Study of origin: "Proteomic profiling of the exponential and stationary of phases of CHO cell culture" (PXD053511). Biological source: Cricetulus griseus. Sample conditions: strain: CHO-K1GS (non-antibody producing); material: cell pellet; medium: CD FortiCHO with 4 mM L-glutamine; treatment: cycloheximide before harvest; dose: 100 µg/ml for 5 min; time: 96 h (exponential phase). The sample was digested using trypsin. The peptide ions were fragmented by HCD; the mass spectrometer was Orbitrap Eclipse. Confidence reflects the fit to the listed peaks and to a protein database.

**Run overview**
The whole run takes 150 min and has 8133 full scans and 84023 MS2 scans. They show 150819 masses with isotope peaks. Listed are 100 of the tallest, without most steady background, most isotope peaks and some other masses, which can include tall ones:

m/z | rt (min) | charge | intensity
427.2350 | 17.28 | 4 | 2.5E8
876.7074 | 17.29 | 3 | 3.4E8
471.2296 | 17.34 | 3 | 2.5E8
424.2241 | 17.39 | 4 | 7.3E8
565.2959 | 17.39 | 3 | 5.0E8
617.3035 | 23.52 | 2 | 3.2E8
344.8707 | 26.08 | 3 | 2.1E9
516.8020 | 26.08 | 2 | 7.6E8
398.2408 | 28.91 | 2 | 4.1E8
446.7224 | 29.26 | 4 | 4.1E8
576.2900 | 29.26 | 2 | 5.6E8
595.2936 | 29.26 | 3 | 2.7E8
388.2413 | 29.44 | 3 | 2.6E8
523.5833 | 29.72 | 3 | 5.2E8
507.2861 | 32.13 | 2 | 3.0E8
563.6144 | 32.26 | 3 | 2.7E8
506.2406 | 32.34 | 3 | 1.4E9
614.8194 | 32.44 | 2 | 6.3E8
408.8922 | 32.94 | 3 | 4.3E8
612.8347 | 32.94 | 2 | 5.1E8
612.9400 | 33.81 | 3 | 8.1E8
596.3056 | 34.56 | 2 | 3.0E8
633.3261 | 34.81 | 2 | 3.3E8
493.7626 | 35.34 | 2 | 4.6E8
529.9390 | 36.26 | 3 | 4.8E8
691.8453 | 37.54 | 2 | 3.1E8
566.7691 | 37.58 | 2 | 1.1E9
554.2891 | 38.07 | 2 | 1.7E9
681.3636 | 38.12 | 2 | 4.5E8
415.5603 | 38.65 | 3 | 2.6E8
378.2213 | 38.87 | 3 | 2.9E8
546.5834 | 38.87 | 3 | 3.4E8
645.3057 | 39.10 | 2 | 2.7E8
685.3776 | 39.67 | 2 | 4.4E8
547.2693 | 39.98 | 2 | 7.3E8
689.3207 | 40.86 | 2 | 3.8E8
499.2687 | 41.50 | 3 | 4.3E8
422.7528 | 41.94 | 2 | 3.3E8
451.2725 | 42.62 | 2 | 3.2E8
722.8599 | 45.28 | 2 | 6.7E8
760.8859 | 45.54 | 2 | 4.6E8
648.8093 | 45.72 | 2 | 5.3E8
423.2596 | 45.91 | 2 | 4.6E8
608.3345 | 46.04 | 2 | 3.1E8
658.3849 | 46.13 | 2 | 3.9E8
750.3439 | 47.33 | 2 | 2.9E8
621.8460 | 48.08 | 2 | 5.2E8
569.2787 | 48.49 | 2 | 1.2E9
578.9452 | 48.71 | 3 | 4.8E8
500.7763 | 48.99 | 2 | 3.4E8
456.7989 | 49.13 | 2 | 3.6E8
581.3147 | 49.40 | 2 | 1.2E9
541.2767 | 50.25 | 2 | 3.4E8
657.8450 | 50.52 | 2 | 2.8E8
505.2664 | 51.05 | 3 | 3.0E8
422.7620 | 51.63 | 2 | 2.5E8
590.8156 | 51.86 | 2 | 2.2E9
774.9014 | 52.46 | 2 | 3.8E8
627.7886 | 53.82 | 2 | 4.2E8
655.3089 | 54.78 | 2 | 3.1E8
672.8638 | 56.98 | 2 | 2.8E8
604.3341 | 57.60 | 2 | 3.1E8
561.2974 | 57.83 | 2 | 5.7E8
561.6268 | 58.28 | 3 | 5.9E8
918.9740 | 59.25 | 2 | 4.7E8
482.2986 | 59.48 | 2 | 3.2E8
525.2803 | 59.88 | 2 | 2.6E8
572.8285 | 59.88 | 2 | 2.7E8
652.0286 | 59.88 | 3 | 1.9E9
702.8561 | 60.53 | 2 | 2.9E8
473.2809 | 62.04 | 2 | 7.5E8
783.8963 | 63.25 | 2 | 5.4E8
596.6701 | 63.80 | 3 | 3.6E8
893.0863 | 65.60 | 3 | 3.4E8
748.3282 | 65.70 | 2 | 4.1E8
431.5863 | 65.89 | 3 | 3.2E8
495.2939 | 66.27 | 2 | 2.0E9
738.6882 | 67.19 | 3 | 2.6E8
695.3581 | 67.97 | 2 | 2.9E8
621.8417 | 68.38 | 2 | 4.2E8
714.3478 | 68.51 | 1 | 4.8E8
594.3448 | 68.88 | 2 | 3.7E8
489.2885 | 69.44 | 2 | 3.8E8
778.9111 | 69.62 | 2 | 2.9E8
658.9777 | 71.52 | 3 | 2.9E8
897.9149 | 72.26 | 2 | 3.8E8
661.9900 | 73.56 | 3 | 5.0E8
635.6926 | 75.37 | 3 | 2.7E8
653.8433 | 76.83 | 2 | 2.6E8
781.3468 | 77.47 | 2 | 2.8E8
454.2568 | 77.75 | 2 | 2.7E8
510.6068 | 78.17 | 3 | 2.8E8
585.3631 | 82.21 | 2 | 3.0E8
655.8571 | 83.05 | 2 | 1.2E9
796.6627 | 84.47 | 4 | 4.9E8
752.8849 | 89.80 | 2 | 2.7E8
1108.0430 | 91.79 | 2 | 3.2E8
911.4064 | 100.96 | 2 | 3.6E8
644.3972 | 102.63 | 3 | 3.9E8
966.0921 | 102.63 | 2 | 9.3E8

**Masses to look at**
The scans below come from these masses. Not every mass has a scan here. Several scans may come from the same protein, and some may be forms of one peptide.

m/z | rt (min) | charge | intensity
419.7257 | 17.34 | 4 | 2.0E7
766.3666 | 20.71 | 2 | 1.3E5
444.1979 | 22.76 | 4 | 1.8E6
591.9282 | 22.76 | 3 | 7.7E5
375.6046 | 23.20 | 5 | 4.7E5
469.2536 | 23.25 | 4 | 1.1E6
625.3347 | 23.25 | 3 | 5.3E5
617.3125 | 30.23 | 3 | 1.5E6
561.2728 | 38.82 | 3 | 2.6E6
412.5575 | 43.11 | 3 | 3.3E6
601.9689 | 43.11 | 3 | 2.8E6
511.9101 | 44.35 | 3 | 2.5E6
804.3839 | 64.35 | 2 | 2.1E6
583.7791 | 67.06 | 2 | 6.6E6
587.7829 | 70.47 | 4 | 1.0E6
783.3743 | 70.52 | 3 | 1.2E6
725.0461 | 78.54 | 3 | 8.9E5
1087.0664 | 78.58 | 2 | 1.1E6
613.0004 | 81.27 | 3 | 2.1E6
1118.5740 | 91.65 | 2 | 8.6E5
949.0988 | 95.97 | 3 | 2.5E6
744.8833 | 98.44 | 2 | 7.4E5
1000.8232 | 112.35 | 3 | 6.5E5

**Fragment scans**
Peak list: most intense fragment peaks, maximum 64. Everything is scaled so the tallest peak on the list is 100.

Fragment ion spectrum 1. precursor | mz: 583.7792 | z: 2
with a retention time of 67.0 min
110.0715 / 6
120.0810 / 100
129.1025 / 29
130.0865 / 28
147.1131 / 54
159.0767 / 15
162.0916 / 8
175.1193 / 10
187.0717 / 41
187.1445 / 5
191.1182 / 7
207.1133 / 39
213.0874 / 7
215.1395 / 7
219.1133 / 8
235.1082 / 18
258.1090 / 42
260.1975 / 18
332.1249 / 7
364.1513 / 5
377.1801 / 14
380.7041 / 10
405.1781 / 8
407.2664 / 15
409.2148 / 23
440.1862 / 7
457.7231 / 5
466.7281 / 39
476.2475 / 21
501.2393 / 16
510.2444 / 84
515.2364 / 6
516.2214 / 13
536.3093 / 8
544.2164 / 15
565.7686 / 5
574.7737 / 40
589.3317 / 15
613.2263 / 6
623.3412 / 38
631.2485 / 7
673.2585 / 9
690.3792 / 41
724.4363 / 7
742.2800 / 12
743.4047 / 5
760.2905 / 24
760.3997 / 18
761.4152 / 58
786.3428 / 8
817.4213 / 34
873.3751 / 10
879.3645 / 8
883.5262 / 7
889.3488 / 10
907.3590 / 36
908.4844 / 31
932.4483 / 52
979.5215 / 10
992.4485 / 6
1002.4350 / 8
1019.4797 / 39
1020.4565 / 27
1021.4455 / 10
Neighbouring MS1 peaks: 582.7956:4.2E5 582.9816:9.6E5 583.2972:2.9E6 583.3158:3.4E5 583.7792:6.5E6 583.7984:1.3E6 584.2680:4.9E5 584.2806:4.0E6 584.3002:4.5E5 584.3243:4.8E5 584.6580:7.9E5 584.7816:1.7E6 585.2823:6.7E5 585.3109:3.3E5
Candidate: no reliable match

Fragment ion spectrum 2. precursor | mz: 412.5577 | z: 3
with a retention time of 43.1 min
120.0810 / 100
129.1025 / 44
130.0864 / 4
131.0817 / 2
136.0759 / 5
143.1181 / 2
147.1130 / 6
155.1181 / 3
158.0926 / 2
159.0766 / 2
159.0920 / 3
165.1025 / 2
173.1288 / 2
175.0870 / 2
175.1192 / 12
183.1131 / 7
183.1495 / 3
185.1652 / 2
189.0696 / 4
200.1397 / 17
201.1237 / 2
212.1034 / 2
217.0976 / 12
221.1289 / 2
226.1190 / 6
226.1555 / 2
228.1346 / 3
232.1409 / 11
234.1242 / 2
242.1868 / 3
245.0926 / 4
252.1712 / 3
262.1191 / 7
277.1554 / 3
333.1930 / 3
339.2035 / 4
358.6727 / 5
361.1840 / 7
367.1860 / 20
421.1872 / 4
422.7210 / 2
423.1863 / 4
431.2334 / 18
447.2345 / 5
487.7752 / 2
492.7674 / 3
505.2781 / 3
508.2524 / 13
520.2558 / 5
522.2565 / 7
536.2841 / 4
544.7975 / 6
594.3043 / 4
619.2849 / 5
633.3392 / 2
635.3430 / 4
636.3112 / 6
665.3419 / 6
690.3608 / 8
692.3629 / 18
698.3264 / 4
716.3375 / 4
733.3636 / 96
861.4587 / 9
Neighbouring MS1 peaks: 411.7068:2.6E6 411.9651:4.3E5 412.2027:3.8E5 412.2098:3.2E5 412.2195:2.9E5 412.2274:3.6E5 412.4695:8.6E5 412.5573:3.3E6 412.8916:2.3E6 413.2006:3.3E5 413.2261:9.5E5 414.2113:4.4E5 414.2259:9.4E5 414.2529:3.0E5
Candidate: FNIKPQFEGR
Conf.: 99%
Source protein: Nucleolar protein 8 (Nol8, G3HP25)
Peak identities: immonium F (120.0810), y1-NH3 (158.0926), y1 (175.1192), int(NI-CO) (200.1397), int(PQ) (226.1190), int(KP) (226.1555), int(NI) (228.1346), y2 (232.1409), a2 (234.1242), int(IK) (242.1868), b2-NH3 (245.0926), b2 (262.1191), y6-NH3++ (358.6727), y3 (361.1840), y6++ (367.1860), y7-NH3++ (422.7210), y7++ (431.2334), y8++ (487.7752), y4 (508.2524), y9-NH3++ (536.2841), y9++ (544.7975), y5-NH3 (619.2849), y5 (636.3112), y6-NH3 (716.3375), y6 (733.3636), y7 (861.4587)
Probably mixed in: MGLVMDR [z=2] - b2 (189.0696), y3 (421.1872), y4 (520.2558), y5 (633.3392), y6 (690.3608)

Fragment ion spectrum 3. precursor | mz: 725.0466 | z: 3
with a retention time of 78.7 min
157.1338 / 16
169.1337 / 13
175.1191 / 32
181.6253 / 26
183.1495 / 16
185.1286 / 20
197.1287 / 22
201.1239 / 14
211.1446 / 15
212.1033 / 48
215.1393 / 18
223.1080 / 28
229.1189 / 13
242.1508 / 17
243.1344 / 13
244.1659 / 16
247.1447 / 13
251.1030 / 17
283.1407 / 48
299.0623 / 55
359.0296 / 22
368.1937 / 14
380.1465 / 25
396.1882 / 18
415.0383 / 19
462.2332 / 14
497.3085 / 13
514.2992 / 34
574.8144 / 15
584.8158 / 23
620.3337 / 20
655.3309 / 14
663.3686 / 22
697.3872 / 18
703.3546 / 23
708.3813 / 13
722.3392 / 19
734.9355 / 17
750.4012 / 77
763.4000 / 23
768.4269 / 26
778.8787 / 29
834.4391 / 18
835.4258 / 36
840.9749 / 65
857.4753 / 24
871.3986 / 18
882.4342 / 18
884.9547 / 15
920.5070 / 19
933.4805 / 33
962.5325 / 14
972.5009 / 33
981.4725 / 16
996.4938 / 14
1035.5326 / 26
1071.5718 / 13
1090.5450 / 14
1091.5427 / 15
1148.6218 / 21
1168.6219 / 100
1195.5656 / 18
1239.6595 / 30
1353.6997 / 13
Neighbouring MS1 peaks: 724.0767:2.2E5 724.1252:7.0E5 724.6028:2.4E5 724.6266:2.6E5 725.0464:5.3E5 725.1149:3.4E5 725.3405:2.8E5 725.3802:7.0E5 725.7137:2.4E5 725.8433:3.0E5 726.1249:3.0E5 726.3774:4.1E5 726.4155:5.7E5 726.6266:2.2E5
Candidate: AILGAAAEAPLC[Carbamidomethyl]DGLSTSSLQK
Conf.: 90%
Source protein: Liprin-beta-1 (I79_017000, G3I0V9)
Peak identities: a2 (157.1338), b2 (185.1286), b6 (497.3085), y6 (663.3686), b8 (697.3872), y13++ (703.3546), y7 (750.4012), b9 (768.4269), y9 (920.5070), y10 (1035.5326), y11 (1195.5656)

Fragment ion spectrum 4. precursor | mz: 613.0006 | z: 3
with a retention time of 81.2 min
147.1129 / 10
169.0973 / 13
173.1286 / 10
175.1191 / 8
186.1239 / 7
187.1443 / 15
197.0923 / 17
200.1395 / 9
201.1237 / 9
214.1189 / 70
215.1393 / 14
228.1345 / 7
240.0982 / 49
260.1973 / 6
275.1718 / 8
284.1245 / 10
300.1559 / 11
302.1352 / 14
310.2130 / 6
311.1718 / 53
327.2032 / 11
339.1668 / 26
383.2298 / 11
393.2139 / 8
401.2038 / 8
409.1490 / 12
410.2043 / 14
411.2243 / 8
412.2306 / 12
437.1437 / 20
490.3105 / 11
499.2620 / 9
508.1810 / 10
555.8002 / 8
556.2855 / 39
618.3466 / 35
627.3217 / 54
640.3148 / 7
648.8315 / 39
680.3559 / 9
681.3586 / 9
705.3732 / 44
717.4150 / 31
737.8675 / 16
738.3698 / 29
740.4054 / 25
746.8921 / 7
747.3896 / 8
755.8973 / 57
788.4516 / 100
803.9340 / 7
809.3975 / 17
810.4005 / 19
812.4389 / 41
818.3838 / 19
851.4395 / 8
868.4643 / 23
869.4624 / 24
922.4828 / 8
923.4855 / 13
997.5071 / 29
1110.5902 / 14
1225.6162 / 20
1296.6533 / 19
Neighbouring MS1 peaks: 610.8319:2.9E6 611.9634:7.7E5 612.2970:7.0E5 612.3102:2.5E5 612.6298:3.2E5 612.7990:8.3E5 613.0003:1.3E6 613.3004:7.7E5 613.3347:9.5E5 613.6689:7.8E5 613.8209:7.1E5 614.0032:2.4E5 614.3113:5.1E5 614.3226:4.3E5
Candidate: VNLTLADLEQLAGSHQK
Conf.: 99%
Source protein: Nucleolar protein 8 (Nol8, G3HP25)
Peak identities: y1 (147.1129), a2 (186.1239), int(LT-CO) (187.1443), b2-NH3 (197.0923), int(NL-CO) (200.1395), b2 (214.1189), int(LT) (215.1393), int(NL) (228.1345), y2 (275.1718), int(LAD) (300.1559), b3 (327.2032), int(TLAD) (401.2038), b4-NH3 (411.2243), y3 (412.2306), y4 (499.2620), y10++ (555.8002), y5 (556.2855), y6 (627.3217), y12-NH3++ (640.3148), y12++ (648.8315), y13++ (705.3732), y7 (740.4054), y14-H2O++ (746.8921), y14-NH3++ (747.3896), y14++ (755.8973), y15-NH3++ (803.9340), y15++ (812.4389), y8-NH3 (851.4395), y8 (868.4643), y16++ (869.4624), y9 (997.5071), y10 (1110.5902), y11 (1225.6162), y12 (1296.6533)

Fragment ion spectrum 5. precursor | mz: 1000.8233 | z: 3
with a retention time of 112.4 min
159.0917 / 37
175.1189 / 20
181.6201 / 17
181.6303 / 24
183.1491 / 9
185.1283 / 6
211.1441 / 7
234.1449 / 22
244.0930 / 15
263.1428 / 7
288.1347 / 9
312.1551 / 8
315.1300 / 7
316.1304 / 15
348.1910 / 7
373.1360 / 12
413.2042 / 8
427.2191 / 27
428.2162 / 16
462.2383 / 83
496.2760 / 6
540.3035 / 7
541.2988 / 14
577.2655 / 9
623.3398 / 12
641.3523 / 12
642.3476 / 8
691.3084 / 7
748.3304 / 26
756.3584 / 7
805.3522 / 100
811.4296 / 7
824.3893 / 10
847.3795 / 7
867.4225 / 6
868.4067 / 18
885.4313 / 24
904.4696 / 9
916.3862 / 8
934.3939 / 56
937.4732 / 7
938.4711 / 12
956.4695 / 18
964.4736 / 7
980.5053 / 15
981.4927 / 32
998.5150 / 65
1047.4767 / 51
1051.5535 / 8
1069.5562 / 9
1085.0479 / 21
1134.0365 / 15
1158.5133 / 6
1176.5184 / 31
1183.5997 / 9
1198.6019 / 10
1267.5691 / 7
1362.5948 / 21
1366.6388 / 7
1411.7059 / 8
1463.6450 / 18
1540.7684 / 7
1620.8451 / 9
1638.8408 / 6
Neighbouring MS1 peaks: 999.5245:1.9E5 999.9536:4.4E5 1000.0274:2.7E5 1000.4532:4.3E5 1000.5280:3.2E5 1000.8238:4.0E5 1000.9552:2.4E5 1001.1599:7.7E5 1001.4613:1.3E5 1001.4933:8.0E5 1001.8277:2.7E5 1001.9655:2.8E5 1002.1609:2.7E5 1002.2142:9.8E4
Candidate: IAENLTENIPITDLTWELEGGNDPMSK
Conf.: 99%
Source protein: Nucleolar protein 8 (Nol8, G3HP25)
Peak identities: immonium W (159.0917), int(IP-CO) (183.1491), b2 (185.1283), int(IP) (211.1441), y2 (234.1449), int(EN) (244.0930), int(TW) (288.1347), int(AEN) (315.1300), int(WE) (316.1304), int(PITD) (427.2191), b4 (428.2162), y4 (462.2383), int(PITDL) (540.3035), b5 (541.2988), y5 (577.2655), int(PITDLT) (641.3523), b6 (642.3476), y6 (691.3084), y7 (748.3304), y8 (805.3522), b8-H2O (867.4225), b8-NH3 (868.4067), b8 (885.4313), y9-H2O (916.3862), y9 (934.3939), b9-H2O (980.5053), b9-NH3 (981.4927), b9 (998.5150), y10 (1047.4767), y11-H2O (1158.5133), y11 (1176.5184), y12 (1362.5948), y13 (1463.6450), b15-H2O (1620.8451)

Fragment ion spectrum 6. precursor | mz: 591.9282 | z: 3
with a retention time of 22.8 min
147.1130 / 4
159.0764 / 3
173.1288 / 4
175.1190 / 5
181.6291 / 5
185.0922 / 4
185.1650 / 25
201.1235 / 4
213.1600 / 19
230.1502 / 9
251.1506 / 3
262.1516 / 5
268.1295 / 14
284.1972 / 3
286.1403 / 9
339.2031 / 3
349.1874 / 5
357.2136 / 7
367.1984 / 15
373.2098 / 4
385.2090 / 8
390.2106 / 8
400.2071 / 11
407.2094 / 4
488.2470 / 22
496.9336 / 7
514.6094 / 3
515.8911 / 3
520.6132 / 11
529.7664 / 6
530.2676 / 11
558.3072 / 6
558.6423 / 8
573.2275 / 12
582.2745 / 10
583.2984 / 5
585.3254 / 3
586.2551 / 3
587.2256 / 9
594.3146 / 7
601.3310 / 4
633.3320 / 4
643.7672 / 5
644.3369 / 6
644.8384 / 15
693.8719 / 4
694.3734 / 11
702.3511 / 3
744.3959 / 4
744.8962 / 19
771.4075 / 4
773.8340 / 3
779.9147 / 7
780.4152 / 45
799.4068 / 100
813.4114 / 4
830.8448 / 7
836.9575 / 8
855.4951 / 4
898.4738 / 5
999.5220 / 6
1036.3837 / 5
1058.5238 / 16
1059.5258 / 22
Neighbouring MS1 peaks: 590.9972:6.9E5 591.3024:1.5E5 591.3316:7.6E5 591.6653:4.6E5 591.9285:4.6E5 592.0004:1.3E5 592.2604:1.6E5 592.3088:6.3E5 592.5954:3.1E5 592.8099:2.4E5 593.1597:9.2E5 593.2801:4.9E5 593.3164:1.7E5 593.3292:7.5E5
Candidate: IDC[Carbamidomethyl]DRDTC[Carbamidomethyl]HLPESR
Conf.: 90%
Source protein: Nucleolar protein 8 (Nol8, G3HP25)
Peak identities: y1 (175.1190), a2 (201.1235), y2 (262.1516), y4 (488.2470), y12+++ (515.8911), p-NH3+++ (586.2551), b9++ (587.2256), y5 (601.3310), b10++ (643.7672), y13++ (830.8448), b8 (1036.3837)

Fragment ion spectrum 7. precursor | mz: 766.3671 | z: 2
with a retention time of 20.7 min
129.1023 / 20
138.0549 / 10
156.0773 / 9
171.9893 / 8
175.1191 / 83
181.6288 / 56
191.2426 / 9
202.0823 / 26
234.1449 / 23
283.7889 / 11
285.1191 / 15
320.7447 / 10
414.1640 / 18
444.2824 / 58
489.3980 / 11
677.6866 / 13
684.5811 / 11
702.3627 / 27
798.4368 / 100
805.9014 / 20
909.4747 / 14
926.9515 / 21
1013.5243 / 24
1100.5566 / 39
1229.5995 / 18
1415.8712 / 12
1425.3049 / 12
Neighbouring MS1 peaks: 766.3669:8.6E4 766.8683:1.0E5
Candidate: NSTESSQPEQPISK
Conf.: 99%
Source protein: Nucleolar protein 8 (Nol8, G3HP25)
Peak identities: y1-H2O (129.1023), b2 (202.0823), y2 (234.1449), b3-H2O (285.1191), b4-H2O (414.1640), y4 (444.2824), y7 (798.4368), y8-NH3 (909.4747), y9 (1013.5243), y10 (1100.5566), y11 (1229.5995)

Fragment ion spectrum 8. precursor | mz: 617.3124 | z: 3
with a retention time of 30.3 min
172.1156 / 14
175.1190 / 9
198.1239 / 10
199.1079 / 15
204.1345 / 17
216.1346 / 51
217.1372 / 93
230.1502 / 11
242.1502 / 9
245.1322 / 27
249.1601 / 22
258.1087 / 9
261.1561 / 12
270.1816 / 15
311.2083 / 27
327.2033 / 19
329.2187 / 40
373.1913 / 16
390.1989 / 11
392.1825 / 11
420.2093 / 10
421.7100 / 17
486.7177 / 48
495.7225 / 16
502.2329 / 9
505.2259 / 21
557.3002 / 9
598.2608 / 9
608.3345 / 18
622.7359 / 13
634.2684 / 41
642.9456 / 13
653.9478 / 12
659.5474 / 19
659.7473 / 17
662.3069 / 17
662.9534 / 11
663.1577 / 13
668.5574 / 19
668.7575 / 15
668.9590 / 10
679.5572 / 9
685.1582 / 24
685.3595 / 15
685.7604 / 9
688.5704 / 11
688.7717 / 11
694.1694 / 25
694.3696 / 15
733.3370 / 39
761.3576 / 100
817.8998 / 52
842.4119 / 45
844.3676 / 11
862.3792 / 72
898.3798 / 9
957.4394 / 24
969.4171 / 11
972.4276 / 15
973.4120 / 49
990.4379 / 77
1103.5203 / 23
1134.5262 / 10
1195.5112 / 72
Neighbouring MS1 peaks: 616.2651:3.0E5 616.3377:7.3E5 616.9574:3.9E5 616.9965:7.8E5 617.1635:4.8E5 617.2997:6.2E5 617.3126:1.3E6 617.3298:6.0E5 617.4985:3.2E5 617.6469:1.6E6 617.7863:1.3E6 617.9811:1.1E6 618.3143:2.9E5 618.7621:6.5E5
Candidate: SKLPTKPEASFEDTDGK
Conf.: 99%
Source protein: Liprin-beta-1 (I79_017000, G3I0V9)
Peak identities: b2-H2O (198.1239), b2-NH3 (199.1079), y2 (204.1345), b2 (216.1346), b3-H2O (311.2083), int(PTK) (327.2033), b3 (329.2187), y4 (420.2093), y11++ (598.2608), y12++ (662.3069), y14++ (761.3576), y15++ (817.8998), y8 (898.3798), y9 (969.4171), y11 (1195.5112)

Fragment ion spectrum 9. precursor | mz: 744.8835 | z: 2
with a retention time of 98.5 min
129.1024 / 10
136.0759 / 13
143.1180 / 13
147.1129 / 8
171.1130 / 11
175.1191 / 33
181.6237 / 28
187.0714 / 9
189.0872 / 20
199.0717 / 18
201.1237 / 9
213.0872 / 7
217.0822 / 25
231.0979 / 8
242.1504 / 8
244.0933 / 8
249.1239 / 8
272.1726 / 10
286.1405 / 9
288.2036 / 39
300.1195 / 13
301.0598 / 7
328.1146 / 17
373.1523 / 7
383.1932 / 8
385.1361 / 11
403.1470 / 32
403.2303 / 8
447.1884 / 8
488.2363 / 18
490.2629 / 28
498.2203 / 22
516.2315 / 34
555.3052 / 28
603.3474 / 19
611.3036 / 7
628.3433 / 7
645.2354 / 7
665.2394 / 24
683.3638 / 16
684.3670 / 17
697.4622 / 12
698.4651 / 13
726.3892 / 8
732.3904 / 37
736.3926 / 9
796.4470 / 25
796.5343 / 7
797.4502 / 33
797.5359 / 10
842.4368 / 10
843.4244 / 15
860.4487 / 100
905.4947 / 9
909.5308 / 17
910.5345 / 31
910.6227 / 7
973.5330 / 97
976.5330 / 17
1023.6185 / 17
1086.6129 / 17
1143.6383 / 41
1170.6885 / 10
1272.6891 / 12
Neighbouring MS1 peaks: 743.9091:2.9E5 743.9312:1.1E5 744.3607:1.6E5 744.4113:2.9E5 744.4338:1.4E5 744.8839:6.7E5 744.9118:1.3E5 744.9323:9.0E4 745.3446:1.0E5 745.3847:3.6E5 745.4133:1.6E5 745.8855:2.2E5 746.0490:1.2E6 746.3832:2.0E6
Candidate: DTEGLIQEISDLR
Conf.: 99%
Source protein: Liprin-beta-1 (I79_017000, G3I0V9)
Peak identities: int(GL-CO) (143.1180), int(GL) (171.1130), y1 (175.1191), int(EG) (187.0714), a2 (189.0872), b2-H2O (199.0717), int(IS) (201.1237), int(TE-H2O) (213.0872), b2 (217.0822), int(TE) (231.0979), int(IQ) (242.1504), y2 (288.2036), b3-H2O (328.1146), b4-H2O (385.1361), b4 (403.1470), y3 (403.2303), a5 (488.2363), y4 (490.2629), b5-H2O (498.2203), b5 (516.2315), y5 (603.3474), b6-H2O (611.3036), y6 (732.3904), y7-H2O (842.4368), y7-NH3 (843.4244), y7 (860.4487), y8 (973.5330), y9 (1086.6129), y10 (1143.6383), y11 (1272.6891)
Probably mixed in: SETFLLLQPWPR [z=2] - y2 (272.1726), y4 (555.3052), y5 (683.3638), y6 (796.4470), y7 (909.5308)

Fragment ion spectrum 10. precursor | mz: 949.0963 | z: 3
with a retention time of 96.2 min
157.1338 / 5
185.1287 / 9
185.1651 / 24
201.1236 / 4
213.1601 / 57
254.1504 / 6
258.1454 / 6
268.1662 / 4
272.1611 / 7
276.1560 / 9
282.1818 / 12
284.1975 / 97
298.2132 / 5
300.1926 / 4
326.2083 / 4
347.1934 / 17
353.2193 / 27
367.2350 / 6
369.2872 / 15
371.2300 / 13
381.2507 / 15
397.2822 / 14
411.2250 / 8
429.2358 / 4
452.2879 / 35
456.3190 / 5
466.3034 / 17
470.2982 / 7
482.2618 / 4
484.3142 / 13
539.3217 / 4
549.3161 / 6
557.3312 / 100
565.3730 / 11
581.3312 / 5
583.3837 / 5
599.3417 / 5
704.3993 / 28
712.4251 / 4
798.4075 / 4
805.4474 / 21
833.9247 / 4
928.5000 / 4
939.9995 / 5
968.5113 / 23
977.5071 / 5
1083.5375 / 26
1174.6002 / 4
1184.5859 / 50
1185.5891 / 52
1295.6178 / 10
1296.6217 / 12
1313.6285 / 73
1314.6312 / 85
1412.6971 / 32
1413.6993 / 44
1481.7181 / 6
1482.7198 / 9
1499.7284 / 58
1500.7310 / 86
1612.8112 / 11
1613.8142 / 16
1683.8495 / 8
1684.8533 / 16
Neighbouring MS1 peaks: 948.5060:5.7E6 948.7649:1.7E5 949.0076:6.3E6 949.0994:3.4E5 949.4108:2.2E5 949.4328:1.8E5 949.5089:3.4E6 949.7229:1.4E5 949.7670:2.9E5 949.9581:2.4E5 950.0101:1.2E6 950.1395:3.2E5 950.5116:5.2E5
Candidate: no peptide assigned

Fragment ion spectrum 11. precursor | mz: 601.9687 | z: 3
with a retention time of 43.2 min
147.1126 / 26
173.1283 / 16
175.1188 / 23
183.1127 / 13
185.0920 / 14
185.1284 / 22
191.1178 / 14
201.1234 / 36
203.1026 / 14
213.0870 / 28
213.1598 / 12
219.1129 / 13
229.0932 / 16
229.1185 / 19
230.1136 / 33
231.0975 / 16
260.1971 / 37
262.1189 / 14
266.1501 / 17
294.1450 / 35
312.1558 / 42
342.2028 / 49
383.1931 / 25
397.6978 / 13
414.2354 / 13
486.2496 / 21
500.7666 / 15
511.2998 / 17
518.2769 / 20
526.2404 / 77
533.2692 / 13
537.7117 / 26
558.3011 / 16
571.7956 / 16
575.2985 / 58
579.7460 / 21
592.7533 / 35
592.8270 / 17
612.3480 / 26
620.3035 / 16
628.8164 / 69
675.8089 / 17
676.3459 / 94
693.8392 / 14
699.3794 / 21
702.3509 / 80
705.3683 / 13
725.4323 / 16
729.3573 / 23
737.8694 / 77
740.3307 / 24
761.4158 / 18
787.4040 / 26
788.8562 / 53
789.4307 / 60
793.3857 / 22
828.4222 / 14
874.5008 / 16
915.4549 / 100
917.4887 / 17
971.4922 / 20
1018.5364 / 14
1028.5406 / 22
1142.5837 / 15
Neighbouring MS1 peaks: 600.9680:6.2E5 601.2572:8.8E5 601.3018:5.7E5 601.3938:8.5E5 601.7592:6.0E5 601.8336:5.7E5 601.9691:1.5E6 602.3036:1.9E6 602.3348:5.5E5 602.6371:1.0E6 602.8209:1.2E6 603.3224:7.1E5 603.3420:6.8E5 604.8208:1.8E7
Candidate: ETVAFNNISEHQSSLK
Conf.: 99%
Source protein: Nucleolar protein 8 (Nol8, G3HP25)
Peak identities: y1 (147.1126), a2 (203.1026), b2-H2O (213.0870), b2 (231.0975), y2 (260.1971), b3-H2O (312.1558), b4-H2O (383.1931), y10++ (571.7956), y11-NH3++ (620.3035), y11++ (628.8164), y12-NH3++ (693.8392), y6 (699.3794), y12++ (702.3509), y13-NH3++ (729.3573), y13++ (737.8694), y14++ (787.4040), y7 (828.4222), y8 (915.4549), y9 (1028.5406), y10 (1142.5837)

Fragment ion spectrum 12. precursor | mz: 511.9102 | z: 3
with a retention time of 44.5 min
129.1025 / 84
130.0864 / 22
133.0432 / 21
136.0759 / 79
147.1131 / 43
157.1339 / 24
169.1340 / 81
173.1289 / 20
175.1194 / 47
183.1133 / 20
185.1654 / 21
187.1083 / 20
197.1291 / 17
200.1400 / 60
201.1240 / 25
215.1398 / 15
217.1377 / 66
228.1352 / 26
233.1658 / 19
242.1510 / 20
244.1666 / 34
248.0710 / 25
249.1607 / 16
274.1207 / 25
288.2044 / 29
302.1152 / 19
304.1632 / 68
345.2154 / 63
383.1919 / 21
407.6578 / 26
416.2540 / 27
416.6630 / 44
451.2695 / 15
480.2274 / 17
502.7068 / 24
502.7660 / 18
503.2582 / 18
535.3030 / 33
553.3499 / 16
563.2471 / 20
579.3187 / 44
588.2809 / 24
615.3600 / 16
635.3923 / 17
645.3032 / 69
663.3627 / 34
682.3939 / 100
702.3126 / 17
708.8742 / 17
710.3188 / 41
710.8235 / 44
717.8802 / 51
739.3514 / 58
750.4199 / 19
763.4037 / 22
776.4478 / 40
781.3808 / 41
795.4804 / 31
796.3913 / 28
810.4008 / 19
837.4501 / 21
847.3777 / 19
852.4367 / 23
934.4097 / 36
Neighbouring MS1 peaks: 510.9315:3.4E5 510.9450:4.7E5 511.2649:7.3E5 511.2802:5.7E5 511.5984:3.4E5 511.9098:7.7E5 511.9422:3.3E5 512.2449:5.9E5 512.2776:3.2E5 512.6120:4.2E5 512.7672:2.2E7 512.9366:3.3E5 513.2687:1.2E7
Candidate: LMNLQSHFGSDER
Conf.: 99%
Source protein: Nucleolar protein 8 (Nol8, G3HP25)
Peak identities: y1 (175.1194), a2 (217.1377), y2 (304.1632), y5 (563.2471), y10++ (588.2809), y11++ (645.3032), y12-NH3++ (702.3126), y6 (710.3188), y12++ (710.8235), y7 (847.3777), y8 (934.4097)
Probably mixed in: GGASDALLYR [z=2] - y3 (451.2695), y5 (635.3923), y6 (750.4199), y7 (837.4501)

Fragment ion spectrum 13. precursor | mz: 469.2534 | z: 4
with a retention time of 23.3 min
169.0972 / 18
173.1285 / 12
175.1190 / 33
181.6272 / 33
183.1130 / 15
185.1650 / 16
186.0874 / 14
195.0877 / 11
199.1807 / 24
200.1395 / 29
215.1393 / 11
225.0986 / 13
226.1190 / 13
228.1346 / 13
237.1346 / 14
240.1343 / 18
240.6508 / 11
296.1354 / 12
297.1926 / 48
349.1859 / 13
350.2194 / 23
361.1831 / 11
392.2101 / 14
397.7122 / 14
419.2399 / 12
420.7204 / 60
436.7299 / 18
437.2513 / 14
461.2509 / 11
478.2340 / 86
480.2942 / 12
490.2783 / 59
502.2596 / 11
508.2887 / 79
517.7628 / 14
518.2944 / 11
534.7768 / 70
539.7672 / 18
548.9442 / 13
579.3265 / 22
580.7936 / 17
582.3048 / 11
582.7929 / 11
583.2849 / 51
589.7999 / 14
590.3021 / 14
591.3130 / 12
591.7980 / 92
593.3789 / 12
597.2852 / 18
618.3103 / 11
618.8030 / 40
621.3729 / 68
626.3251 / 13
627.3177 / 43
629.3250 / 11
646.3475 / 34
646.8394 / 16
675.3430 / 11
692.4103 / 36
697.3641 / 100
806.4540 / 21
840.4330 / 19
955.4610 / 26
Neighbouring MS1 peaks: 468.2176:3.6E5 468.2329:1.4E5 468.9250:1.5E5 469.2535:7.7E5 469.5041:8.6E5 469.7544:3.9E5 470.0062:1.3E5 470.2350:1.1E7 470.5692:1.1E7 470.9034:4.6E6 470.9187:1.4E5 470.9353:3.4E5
Candidate: LVHSALANLDGHQENKK
Conf.: 99%
Source protein: Nucleolar protein 8 (Nol8, G3HP25)
Peak identities: a2 (185.1650), int(AN) (186.0874), int(GH) (195.0877), int(NL-CO) (200.1395), int(HS) (225.0986), int(NL) (228.1346), int(VH) (237.1346), int(HSA) (296.1354), b3 (350.2194), y6++ (392.2101), b4-H2O (419.2399), y7++ (420.7204), b4 (437.2513), y8++ (478.2340), a5 (480.2942), b5-H2O (490.2783), b5 (508.2887), y4 (518.2944), y9++ (534.7768), y10-H2O++ (582.7929), y10-NH3++ (583.2849), y10++ (591.7980), a6 (593.3789), y11-H2O++ (618.3103), y11-NH3++ (618.8030), b6 (621.3729), y11++ (627.3177), y5-NH3 (629.3250), y5 (646.3475), y12-NH3++ (675.3430), b7 (692.4103), b8 (806.4540), y7 (840.4330), y8 (955.4610)

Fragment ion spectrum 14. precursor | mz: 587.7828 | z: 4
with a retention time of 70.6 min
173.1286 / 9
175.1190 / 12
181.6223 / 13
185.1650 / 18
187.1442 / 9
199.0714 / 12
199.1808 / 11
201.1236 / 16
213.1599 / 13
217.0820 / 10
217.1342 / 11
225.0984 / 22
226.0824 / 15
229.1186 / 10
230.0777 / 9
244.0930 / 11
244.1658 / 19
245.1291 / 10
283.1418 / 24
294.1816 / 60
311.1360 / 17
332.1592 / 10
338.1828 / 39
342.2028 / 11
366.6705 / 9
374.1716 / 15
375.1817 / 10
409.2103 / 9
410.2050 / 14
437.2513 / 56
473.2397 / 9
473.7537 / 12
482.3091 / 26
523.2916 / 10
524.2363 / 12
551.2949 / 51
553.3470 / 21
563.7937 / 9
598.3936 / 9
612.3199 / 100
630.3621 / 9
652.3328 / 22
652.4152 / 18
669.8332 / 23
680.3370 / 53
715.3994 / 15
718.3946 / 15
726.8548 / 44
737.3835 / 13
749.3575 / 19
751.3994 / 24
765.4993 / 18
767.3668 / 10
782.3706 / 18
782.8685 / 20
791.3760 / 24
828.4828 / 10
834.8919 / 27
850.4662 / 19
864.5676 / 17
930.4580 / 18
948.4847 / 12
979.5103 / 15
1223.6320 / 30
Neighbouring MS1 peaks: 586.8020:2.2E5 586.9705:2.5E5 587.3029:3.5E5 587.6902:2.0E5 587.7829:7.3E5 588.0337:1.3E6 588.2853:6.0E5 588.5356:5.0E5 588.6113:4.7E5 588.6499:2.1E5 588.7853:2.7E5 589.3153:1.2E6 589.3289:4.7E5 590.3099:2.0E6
Candidate: HSLVNESENDPFEVVKDDFK
Conf.: 99%
Source protein: Nucleolar protein 8 (Nol8, G3HP25)
Peak identities: int(SL-CO) (173.1286), int(LV-CO) (185.1650), int(ES-H2O) (199.0714), int(SL) (201.1236), int(LV) (213.1599), int(ES) (217.0820), int(PF-CO) (217.1342), b2 (225.0984), int(NE-H2O) (226.0824), int(EV) (229.1186), int(ND) (230.0777), int(NE) (244.0930), int(PF) (245.1291), y2 (294.1816), b6-NH3++ (332.1592), b3 (338.1828), int(PFE) (374.1716), b7-H2O++ (375.1817), y3 (409.2103), b4 (437.2513), int(PFEV) (473.2397), y4 (524.2363), b5 (551.2949), y9++ (563.7937), y10++ (612.3199), y5 (652.3328), y11++ (669.8332), b6 (680.3370), y12++ (726.8548), b7-H2O (749.3575), y6 (751.3994), b7 (767.3668), y13-H2O++ (782.3706), y13-NH3++ (782.8685), y13++ (791.3760), y14++ (834.8919), y7 (850.4662), y8 (979.5103), y10 (1223.6320)

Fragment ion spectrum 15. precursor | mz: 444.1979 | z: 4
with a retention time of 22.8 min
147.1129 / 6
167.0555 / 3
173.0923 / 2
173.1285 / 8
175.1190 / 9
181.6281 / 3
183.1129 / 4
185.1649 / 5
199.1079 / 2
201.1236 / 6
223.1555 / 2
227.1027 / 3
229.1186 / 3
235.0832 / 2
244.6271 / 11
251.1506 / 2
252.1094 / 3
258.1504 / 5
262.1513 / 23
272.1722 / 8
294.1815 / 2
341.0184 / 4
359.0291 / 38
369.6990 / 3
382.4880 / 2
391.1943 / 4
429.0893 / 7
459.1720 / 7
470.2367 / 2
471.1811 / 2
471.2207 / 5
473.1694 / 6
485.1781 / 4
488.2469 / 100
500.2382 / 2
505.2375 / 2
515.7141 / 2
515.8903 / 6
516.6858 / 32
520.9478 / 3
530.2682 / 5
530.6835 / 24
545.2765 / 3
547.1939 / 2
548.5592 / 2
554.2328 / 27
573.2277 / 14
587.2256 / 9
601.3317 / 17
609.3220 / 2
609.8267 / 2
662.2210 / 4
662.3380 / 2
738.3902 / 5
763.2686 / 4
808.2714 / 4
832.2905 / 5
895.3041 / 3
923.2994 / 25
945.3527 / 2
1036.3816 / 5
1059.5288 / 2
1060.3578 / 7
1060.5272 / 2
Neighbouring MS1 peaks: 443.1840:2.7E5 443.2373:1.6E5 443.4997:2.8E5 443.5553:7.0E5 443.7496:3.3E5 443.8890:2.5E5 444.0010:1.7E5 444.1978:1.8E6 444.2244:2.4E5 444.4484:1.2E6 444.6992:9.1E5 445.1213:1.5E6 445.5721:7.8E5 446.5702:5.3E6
Same neutral mass as scan 6, at another charge and at about the same time. Recurring here: that scan's b8, b9++, y1, y2, y4, y5 and y12+++.
Candidate: IDC[Carbamidomethyl]DRDTC[Carbamidomethyl]HLPESR
Conf.: 99%
Source protein: Nucleolar protein 8 (Nol8, G3HP25)
Peak identities: y1 (175.1190), int(PE-CO) (199.1079), a2 (201.1236), int(HL-CO) (223.1555), int(PE) (227.1027), b2 (229.1186), y4++ (244.6271), int(HL) (251.1506), y2 (262.1513), y6++ (369.6990), y3 (391.1943), y4-H2O (470.2367), y4-NH3 (471.2207), y4 (488.2469), y8++ (500.2382), y12+++ (515.8903), int(DC[Carbamidomethyl]DR) (547.1939), y13+++ (554.2328), b9++ (587.2256), y5 (601.3317), y6 (738.3902), b8 (1036.3816)

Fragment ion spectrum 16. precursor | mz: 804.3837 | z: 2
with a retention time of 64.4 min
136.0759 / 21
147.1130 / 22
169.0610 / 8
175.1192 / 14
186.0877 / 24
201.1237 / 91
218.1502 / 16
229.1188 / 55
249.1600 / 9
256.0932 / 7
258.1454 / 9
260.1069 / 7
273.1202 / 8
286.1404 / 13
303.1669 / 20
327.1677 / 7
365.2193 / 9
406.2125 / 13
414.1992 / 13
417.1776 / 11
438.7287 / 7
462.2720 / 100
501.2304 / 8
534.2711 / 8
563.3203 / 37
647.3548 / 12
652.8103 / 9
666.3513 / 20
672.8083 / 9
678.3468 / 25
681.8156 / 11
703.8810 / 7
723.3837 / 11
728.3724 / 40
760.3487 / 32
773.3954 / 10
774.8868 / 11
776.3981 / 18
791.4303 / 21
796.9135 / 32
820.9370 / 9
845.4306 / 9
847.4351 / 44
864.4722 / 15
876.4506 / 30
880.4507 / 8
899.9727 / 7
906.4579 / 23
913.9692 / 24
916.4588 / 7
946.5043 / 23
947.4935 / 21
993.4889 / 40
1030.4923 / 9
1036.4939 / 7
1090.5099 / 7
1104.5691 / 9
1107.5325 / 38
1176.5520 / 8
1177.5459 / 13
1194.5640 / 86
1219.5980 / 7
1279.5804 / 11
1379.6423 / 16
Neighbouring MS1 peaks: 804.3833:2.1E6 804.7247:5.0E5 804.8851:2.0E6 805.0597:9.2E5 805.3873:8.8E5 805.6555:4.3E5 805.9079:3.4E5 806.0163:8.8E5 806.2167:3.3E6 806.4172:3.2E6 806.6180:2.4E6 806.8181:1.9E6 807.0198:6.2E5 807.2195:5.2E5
Candidate: DLGQSNSDLDTPFAK
Conf.: 99%
Source protein: Liprin-beta-1 (I79_017000, G3I0V9)
Peak identities: y1 (147.1130), int(GQ) (186.0877), a2 (201.1237), y2 (218.1502), b2 (229.1188), a3 (258.1454), int(GQS) (273.1202), b3 (286.1404), y3 (365.2193), b4 (414.1992), y4 (462.2720), b5 (501.2304), y5 (563.3203), y12-H2O++ (652.8103), y6 (678.3468), y13-NH3++ (681.8156), y7 (791.4303), y8 (906.4579), y9 (993.4889), y10-NH3 (1090.5099), y10 (1107.5325), y11-H2O (1176.5520), y11-NH3 (1177.5459), y11 (1194.5640), y13 (1379.6423)

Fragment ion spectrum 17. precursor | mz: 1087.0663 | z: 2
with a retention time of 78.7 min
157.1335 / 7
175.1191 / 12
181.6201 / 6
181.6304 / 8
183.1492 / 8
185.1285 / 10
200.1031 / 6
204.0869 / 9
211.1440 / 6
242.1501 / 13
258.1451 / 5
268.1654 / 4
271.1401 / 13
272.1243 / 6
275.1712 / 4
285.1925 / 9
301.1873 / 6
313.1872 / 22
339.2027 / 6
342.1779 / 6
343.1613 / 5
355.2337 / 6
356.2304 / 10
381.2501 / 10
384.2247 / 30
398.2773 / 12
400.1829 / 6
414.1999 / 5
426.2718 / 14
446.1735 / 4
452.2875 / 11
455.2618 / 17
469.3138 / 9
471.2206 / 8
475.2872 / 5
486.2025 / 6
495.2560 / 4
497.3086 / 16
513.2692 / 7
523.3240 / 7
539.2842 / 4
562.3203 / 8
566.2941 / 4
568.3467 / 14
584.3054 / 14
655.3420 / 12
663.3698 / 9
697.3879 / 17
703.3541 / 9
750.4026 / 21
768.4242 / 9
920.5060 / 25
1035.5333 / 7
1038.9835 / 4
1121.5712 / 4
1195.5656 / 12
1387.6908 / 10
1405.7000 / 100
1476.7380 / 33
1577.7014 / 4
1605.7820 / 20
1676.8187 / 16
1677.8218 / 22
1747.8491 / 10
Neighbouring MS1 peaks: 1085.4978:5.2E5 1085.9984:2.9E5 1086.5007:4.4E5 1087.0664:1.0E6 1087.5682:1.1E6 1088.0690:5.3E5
The same neutral mass as scan 3, in a different charge state and at about the same time. Shared peaks include that scan's b8, b9, y6, y7, y9, y10, y11 and y13++.
Candidate: AILGAAAEAPLC[Carbamidomethyl]DGLSTSSLQK
Conf.: 98%
Source protein: Liprin-beta-1 (I79_017000, G3I0V9)
Peak identities: a2 (157.1335), int(PL-CO) (183.1492), b2 (185.1285), int(GAA) (200.1031), int(PL) (211.1440), int(LQ) (242.1501), y2-NH3 (258.1451), int(GAAA) (271.1401), int(AAE) (272.1243), y2 (275.1712), int(LGAA) (313.1872), int(AAAE) (343.1613), b4 (355.2337), a5 (398.2773), b5 (426.2718), int(LC[Carbamidomethyl]DG) (446.1735), a6 (469.3138), y4 (475.2872), int(PLC[Carbamidomethyl]D) (486.2025), b6 (497.3086), y5 (562.3203), b7 (568.3467), y6 (663.3698), b8 (697.3879), y13++ (703.3541), y7 (750.4026), b9 (768.4242), y9 (920.5060), y10 (1035.5333), y11 (1195.5656), y13-H2O (1387.6908), y13 (1405.7000), y14 (1476.7380), y15 (1605.7820), y16 (1676.8187), y16 isotope (1677.8218), y17 (1747.8491)

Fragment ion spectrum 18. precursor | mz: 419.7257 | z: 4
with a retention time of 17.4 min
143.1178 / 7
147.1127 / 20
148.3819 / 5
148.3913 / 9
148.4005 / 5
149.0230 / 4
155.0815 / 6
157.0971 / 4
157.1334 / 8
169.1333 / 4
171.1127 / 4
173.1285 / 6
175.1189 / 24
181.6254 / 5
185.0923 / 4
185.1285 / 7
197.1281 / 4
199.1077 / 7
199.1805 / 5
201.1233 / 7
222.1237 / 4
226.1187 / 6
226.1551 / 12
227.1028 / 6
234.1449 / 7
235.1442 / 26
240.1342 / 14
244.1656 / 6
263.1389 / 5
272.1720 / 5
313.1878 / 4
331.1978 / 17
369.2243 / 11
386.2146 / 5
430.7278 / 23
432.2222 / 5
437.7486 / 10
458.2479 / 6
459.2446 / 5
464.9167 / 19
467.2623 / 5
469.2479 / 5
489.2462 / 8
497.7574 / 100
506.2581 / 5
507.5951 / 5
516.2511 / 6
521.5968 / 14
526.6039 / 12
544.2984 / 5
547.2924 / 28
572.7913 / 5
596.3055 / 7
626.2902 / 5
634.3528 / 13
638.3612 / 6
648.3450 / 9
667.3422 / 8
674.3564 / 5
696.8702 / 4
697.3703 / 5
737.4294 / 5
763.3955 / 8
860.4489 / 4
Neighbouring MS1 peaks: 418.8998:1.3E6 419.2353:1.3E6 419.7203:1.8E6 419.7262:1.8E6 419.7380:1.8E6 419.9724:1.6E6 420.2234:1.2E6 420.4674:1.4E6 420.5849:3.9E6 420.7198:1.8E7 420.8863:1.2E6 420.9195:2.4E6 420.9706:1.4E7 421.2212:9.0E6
Candidate: KPSPGEAFPEKETTR via the M+2 peak
Conf.: 90%
Source protein: Nucleolar protein 8 (Nol8, G3HP25)
Peak identities: b3++ (157.0971), y1 (175.1189), b2 (226.1551), b3 (313.1878), y7++ (430.7278), b5 (467.2623), y4 (506.2581), b6 (596.3055), y5 (634.3528), b7 (667.3422), y6 (763.3955), y7 (860.4489)

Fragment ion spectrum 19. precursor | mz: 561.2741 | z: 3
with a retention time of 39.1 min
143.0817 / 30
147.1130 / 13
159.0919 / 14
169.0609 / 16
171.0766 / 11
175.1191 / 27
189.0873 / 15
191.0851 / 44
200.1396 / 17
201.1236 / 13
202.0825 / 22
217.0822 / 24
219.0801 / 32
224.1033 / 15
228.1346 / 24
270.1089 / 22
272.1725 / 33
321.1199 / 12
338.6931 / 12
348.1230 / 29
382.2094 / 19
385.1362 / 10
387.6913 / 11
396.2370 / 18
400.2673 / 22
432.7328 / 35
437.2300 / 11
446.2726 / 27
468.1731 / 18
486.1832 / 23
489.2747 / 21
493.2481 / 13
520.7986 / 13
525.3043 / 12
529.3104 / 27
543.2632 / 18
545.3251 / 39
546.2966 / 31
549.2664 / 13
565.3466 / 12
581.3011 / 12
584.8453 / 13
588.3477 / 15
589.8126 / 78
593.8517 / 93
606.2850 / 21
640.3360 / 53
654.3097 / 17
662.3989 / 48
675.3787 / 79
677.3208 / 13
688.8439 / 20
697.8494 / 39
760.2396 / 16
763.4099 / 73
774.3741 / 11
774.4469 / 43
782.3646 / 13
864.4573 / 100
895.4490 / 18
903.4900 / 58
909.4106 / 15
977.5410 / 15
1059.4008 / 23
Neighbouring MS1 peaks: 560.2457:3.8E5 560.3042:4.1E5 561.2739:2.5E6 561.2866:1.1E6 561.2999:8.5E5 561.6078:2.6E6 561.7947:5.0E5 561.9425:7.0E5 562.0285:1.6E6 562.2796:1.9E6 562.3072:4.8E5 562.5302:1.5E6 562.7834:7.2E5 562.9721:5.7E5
Candidate: EGTDTSNITSFEKPR
Conf.: 99%
Source protein: Nucleolar protein 8 (Nol8, G3HP25)
Peak identities: b2-H2O (169.0609), int(TS-H2O) (171.0766), y1 (175.1191), int(TS) (189.0873), int(NI-CO) (200.1396), int(SN) (202.0825), int(TD) (217.0822), int(NI) (228.1346), b3-H2O (270.1089), y2 (272.1725), y5++ (338.6931), y6++ (382.2094), b4-H2O (385.1362), y3 (400.2673), y7++ (432.7328), b5-H2O (486.1832), y8++ (489.2747), y4 (529.3104), y9++ (546.2966), y10-NH3++ (581.3011), y10++ (589.8126), y11++ (640.3360), y12-H2O++ (688.8439), y12++ (697.8494), y6 (763.4099), y7 (864.4573), y8 (977.5410)
Probably mixed in: SMEVSTQLAR [z=2] - b2 (219.0801), b3 (348.1230), y5 (588.3477), y6 (675.3787), y7 (774.4469), y8 (903.4900)

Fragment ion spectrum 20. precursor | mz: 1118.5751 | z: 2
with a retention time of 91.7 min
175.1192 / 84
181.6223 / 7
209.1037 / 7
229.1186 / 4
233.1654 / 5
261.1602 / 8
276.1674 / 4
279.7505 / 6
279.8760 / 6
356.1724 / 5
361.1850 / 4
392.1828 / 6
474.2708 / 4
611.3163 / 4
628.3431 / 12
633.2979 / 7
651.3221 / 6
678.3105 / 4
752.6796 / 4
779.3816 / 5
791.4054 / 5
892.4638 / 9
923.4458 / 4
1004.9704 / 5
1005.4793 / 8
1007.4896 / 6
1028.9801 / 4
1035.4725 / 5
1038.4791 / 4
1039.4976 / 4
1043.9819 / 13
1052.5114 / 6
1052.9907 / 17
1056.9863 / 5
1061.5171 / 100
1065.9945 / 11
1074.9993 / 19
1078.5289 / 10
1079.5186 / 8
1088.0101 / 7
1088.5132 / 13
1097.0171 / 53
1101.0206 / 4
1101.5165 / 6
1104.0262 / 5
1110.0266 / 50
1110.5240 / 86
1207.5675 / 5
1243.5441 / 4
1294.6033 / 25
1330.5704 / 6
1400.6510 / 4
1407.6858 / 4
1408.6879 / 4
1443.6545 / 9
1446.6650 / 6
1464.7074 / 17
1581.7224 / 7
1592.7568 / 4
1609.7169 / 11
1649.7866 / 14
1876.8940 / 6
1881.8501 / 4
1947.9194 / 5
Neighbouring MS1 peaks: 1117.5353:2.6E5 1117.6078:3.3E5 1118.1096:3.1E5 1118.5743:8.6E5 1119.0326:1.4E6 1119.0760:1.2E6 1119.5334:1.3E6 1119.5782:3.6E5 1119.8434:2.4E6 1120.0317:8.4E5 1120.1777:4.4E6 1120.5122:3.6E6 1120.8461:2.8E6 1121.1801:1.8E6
Candidate: LFVGGLGQGISEADLQNQFSR
Conf.: 99%
Source protein: Nucleolar protein 8 (Nol8, G3HP25)
Peak identities: y1 (175.1192), int(DL) (229.1186), a2 (233.1654), b2 (261.1602), int(FVGG) (361.1850), b5 (474.2708), y5 (651.3221), y6 (779.3816), y7 (892.4638), y8 (1007.4896), y9 (1078.5289), y10 (1207.5675), y11 (1294.6033), y12 (1407.6858), y12 isotope (1408.6879), y13 (1464.7074), y14 (1592.7568), y15 (1649.7866)

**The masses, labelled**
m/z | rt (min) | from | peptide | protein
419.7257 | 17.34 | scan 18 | KPSPGEAFPEKETTR via the M+2 peak | Nol8
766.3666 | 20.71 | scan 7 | NSTESSQPEQPISK | Nol8
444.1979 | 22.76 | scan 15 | IDC[Carbamidomethyl]DRDTC[Carbamidomethyl]HLPESR | Nol8
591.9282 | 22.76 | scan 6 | IDC[Carbamidomethyl]DRDTC[Carbamidomethyl]HLPESR | Nol8
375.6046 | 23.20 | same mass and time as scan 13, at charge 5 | LVHSALANLDGHQENKK | Nol8
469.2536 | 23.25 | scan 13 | LVHSALANLDGHQENKK | Nol8
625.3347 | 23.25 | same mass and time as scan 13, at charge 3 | LVHSALANLDGHQENKK | Nol8
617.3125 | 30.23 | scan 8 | SKLPTKPEASFEDTDGK | Liprin-beta-1 (G3I0V9)
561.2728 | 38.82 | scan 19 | EGTDTSNITSFEKPR | Nol8
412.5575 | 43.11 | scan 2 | FNIKPQFEGR | Nol8
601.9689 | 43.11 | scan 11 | ETVAFNNISEHQSSLK | Nol8
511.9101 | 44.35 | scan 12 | LMNLQSHFGSDER | Nol8
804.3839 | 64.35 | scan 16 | DLGQSNSDLDTPFAK | Liprin-beta-1 (G3I0V9)
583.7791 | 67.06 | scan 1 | unlabelled | -
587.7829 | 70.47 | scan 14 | HSLVNESENDPFEVVKDDFK | Nol8
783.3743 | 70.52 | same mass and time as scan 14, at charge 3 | HSLVNESENDPFEVVKDDFK | Nol8
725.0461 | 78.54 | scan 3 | AILGAAAEAPLC[Carbamidomethyl]DGLSTSSLQK | Liprin-beta-1 (G3I0V9)
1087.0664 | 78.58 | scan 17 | AILGAAAEAPLC[Carbamidomethyl]DGLSTSSLQK | Liprin-beta-1 (G3I0V9)
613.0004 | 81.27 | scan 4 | VNLTLADLEQLAGSHQK | Nol8
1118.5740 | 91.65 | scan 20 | LFVGGLGQGISEADLQNQFSR | Nol8
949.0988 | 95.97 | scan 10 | unlabelled | -
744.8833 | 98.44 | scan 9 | DTEGLIQEISDLR | Liprin-beta-1 (G3I0V9)
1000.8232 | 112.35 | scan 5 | IAENLTENIPITDLTWELEGGNDPMSK | Nol8

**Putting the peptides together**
- Scans 2, 4, 5, 6, 7, 11, 12, 13, 14, 15, 18, 19 and 20: 12 peptides of Nucleolar protein 8 (Nol8, G3HP25). These scans cover residues 10-30, 178-204, 325-344, 382-395, 462-478, 568-583, 672-685, 691-705, 760-776, 835-844, 849-861 and 1089-1103 of its 1158 residues.
- Scans 3, 8, 9, 16 and 17: 4 peptides of Liprin-beta-1 (I79_017000, G3I0V9). These scans cover residues 199-211, 400-438 and 607-621 of its 986 residues.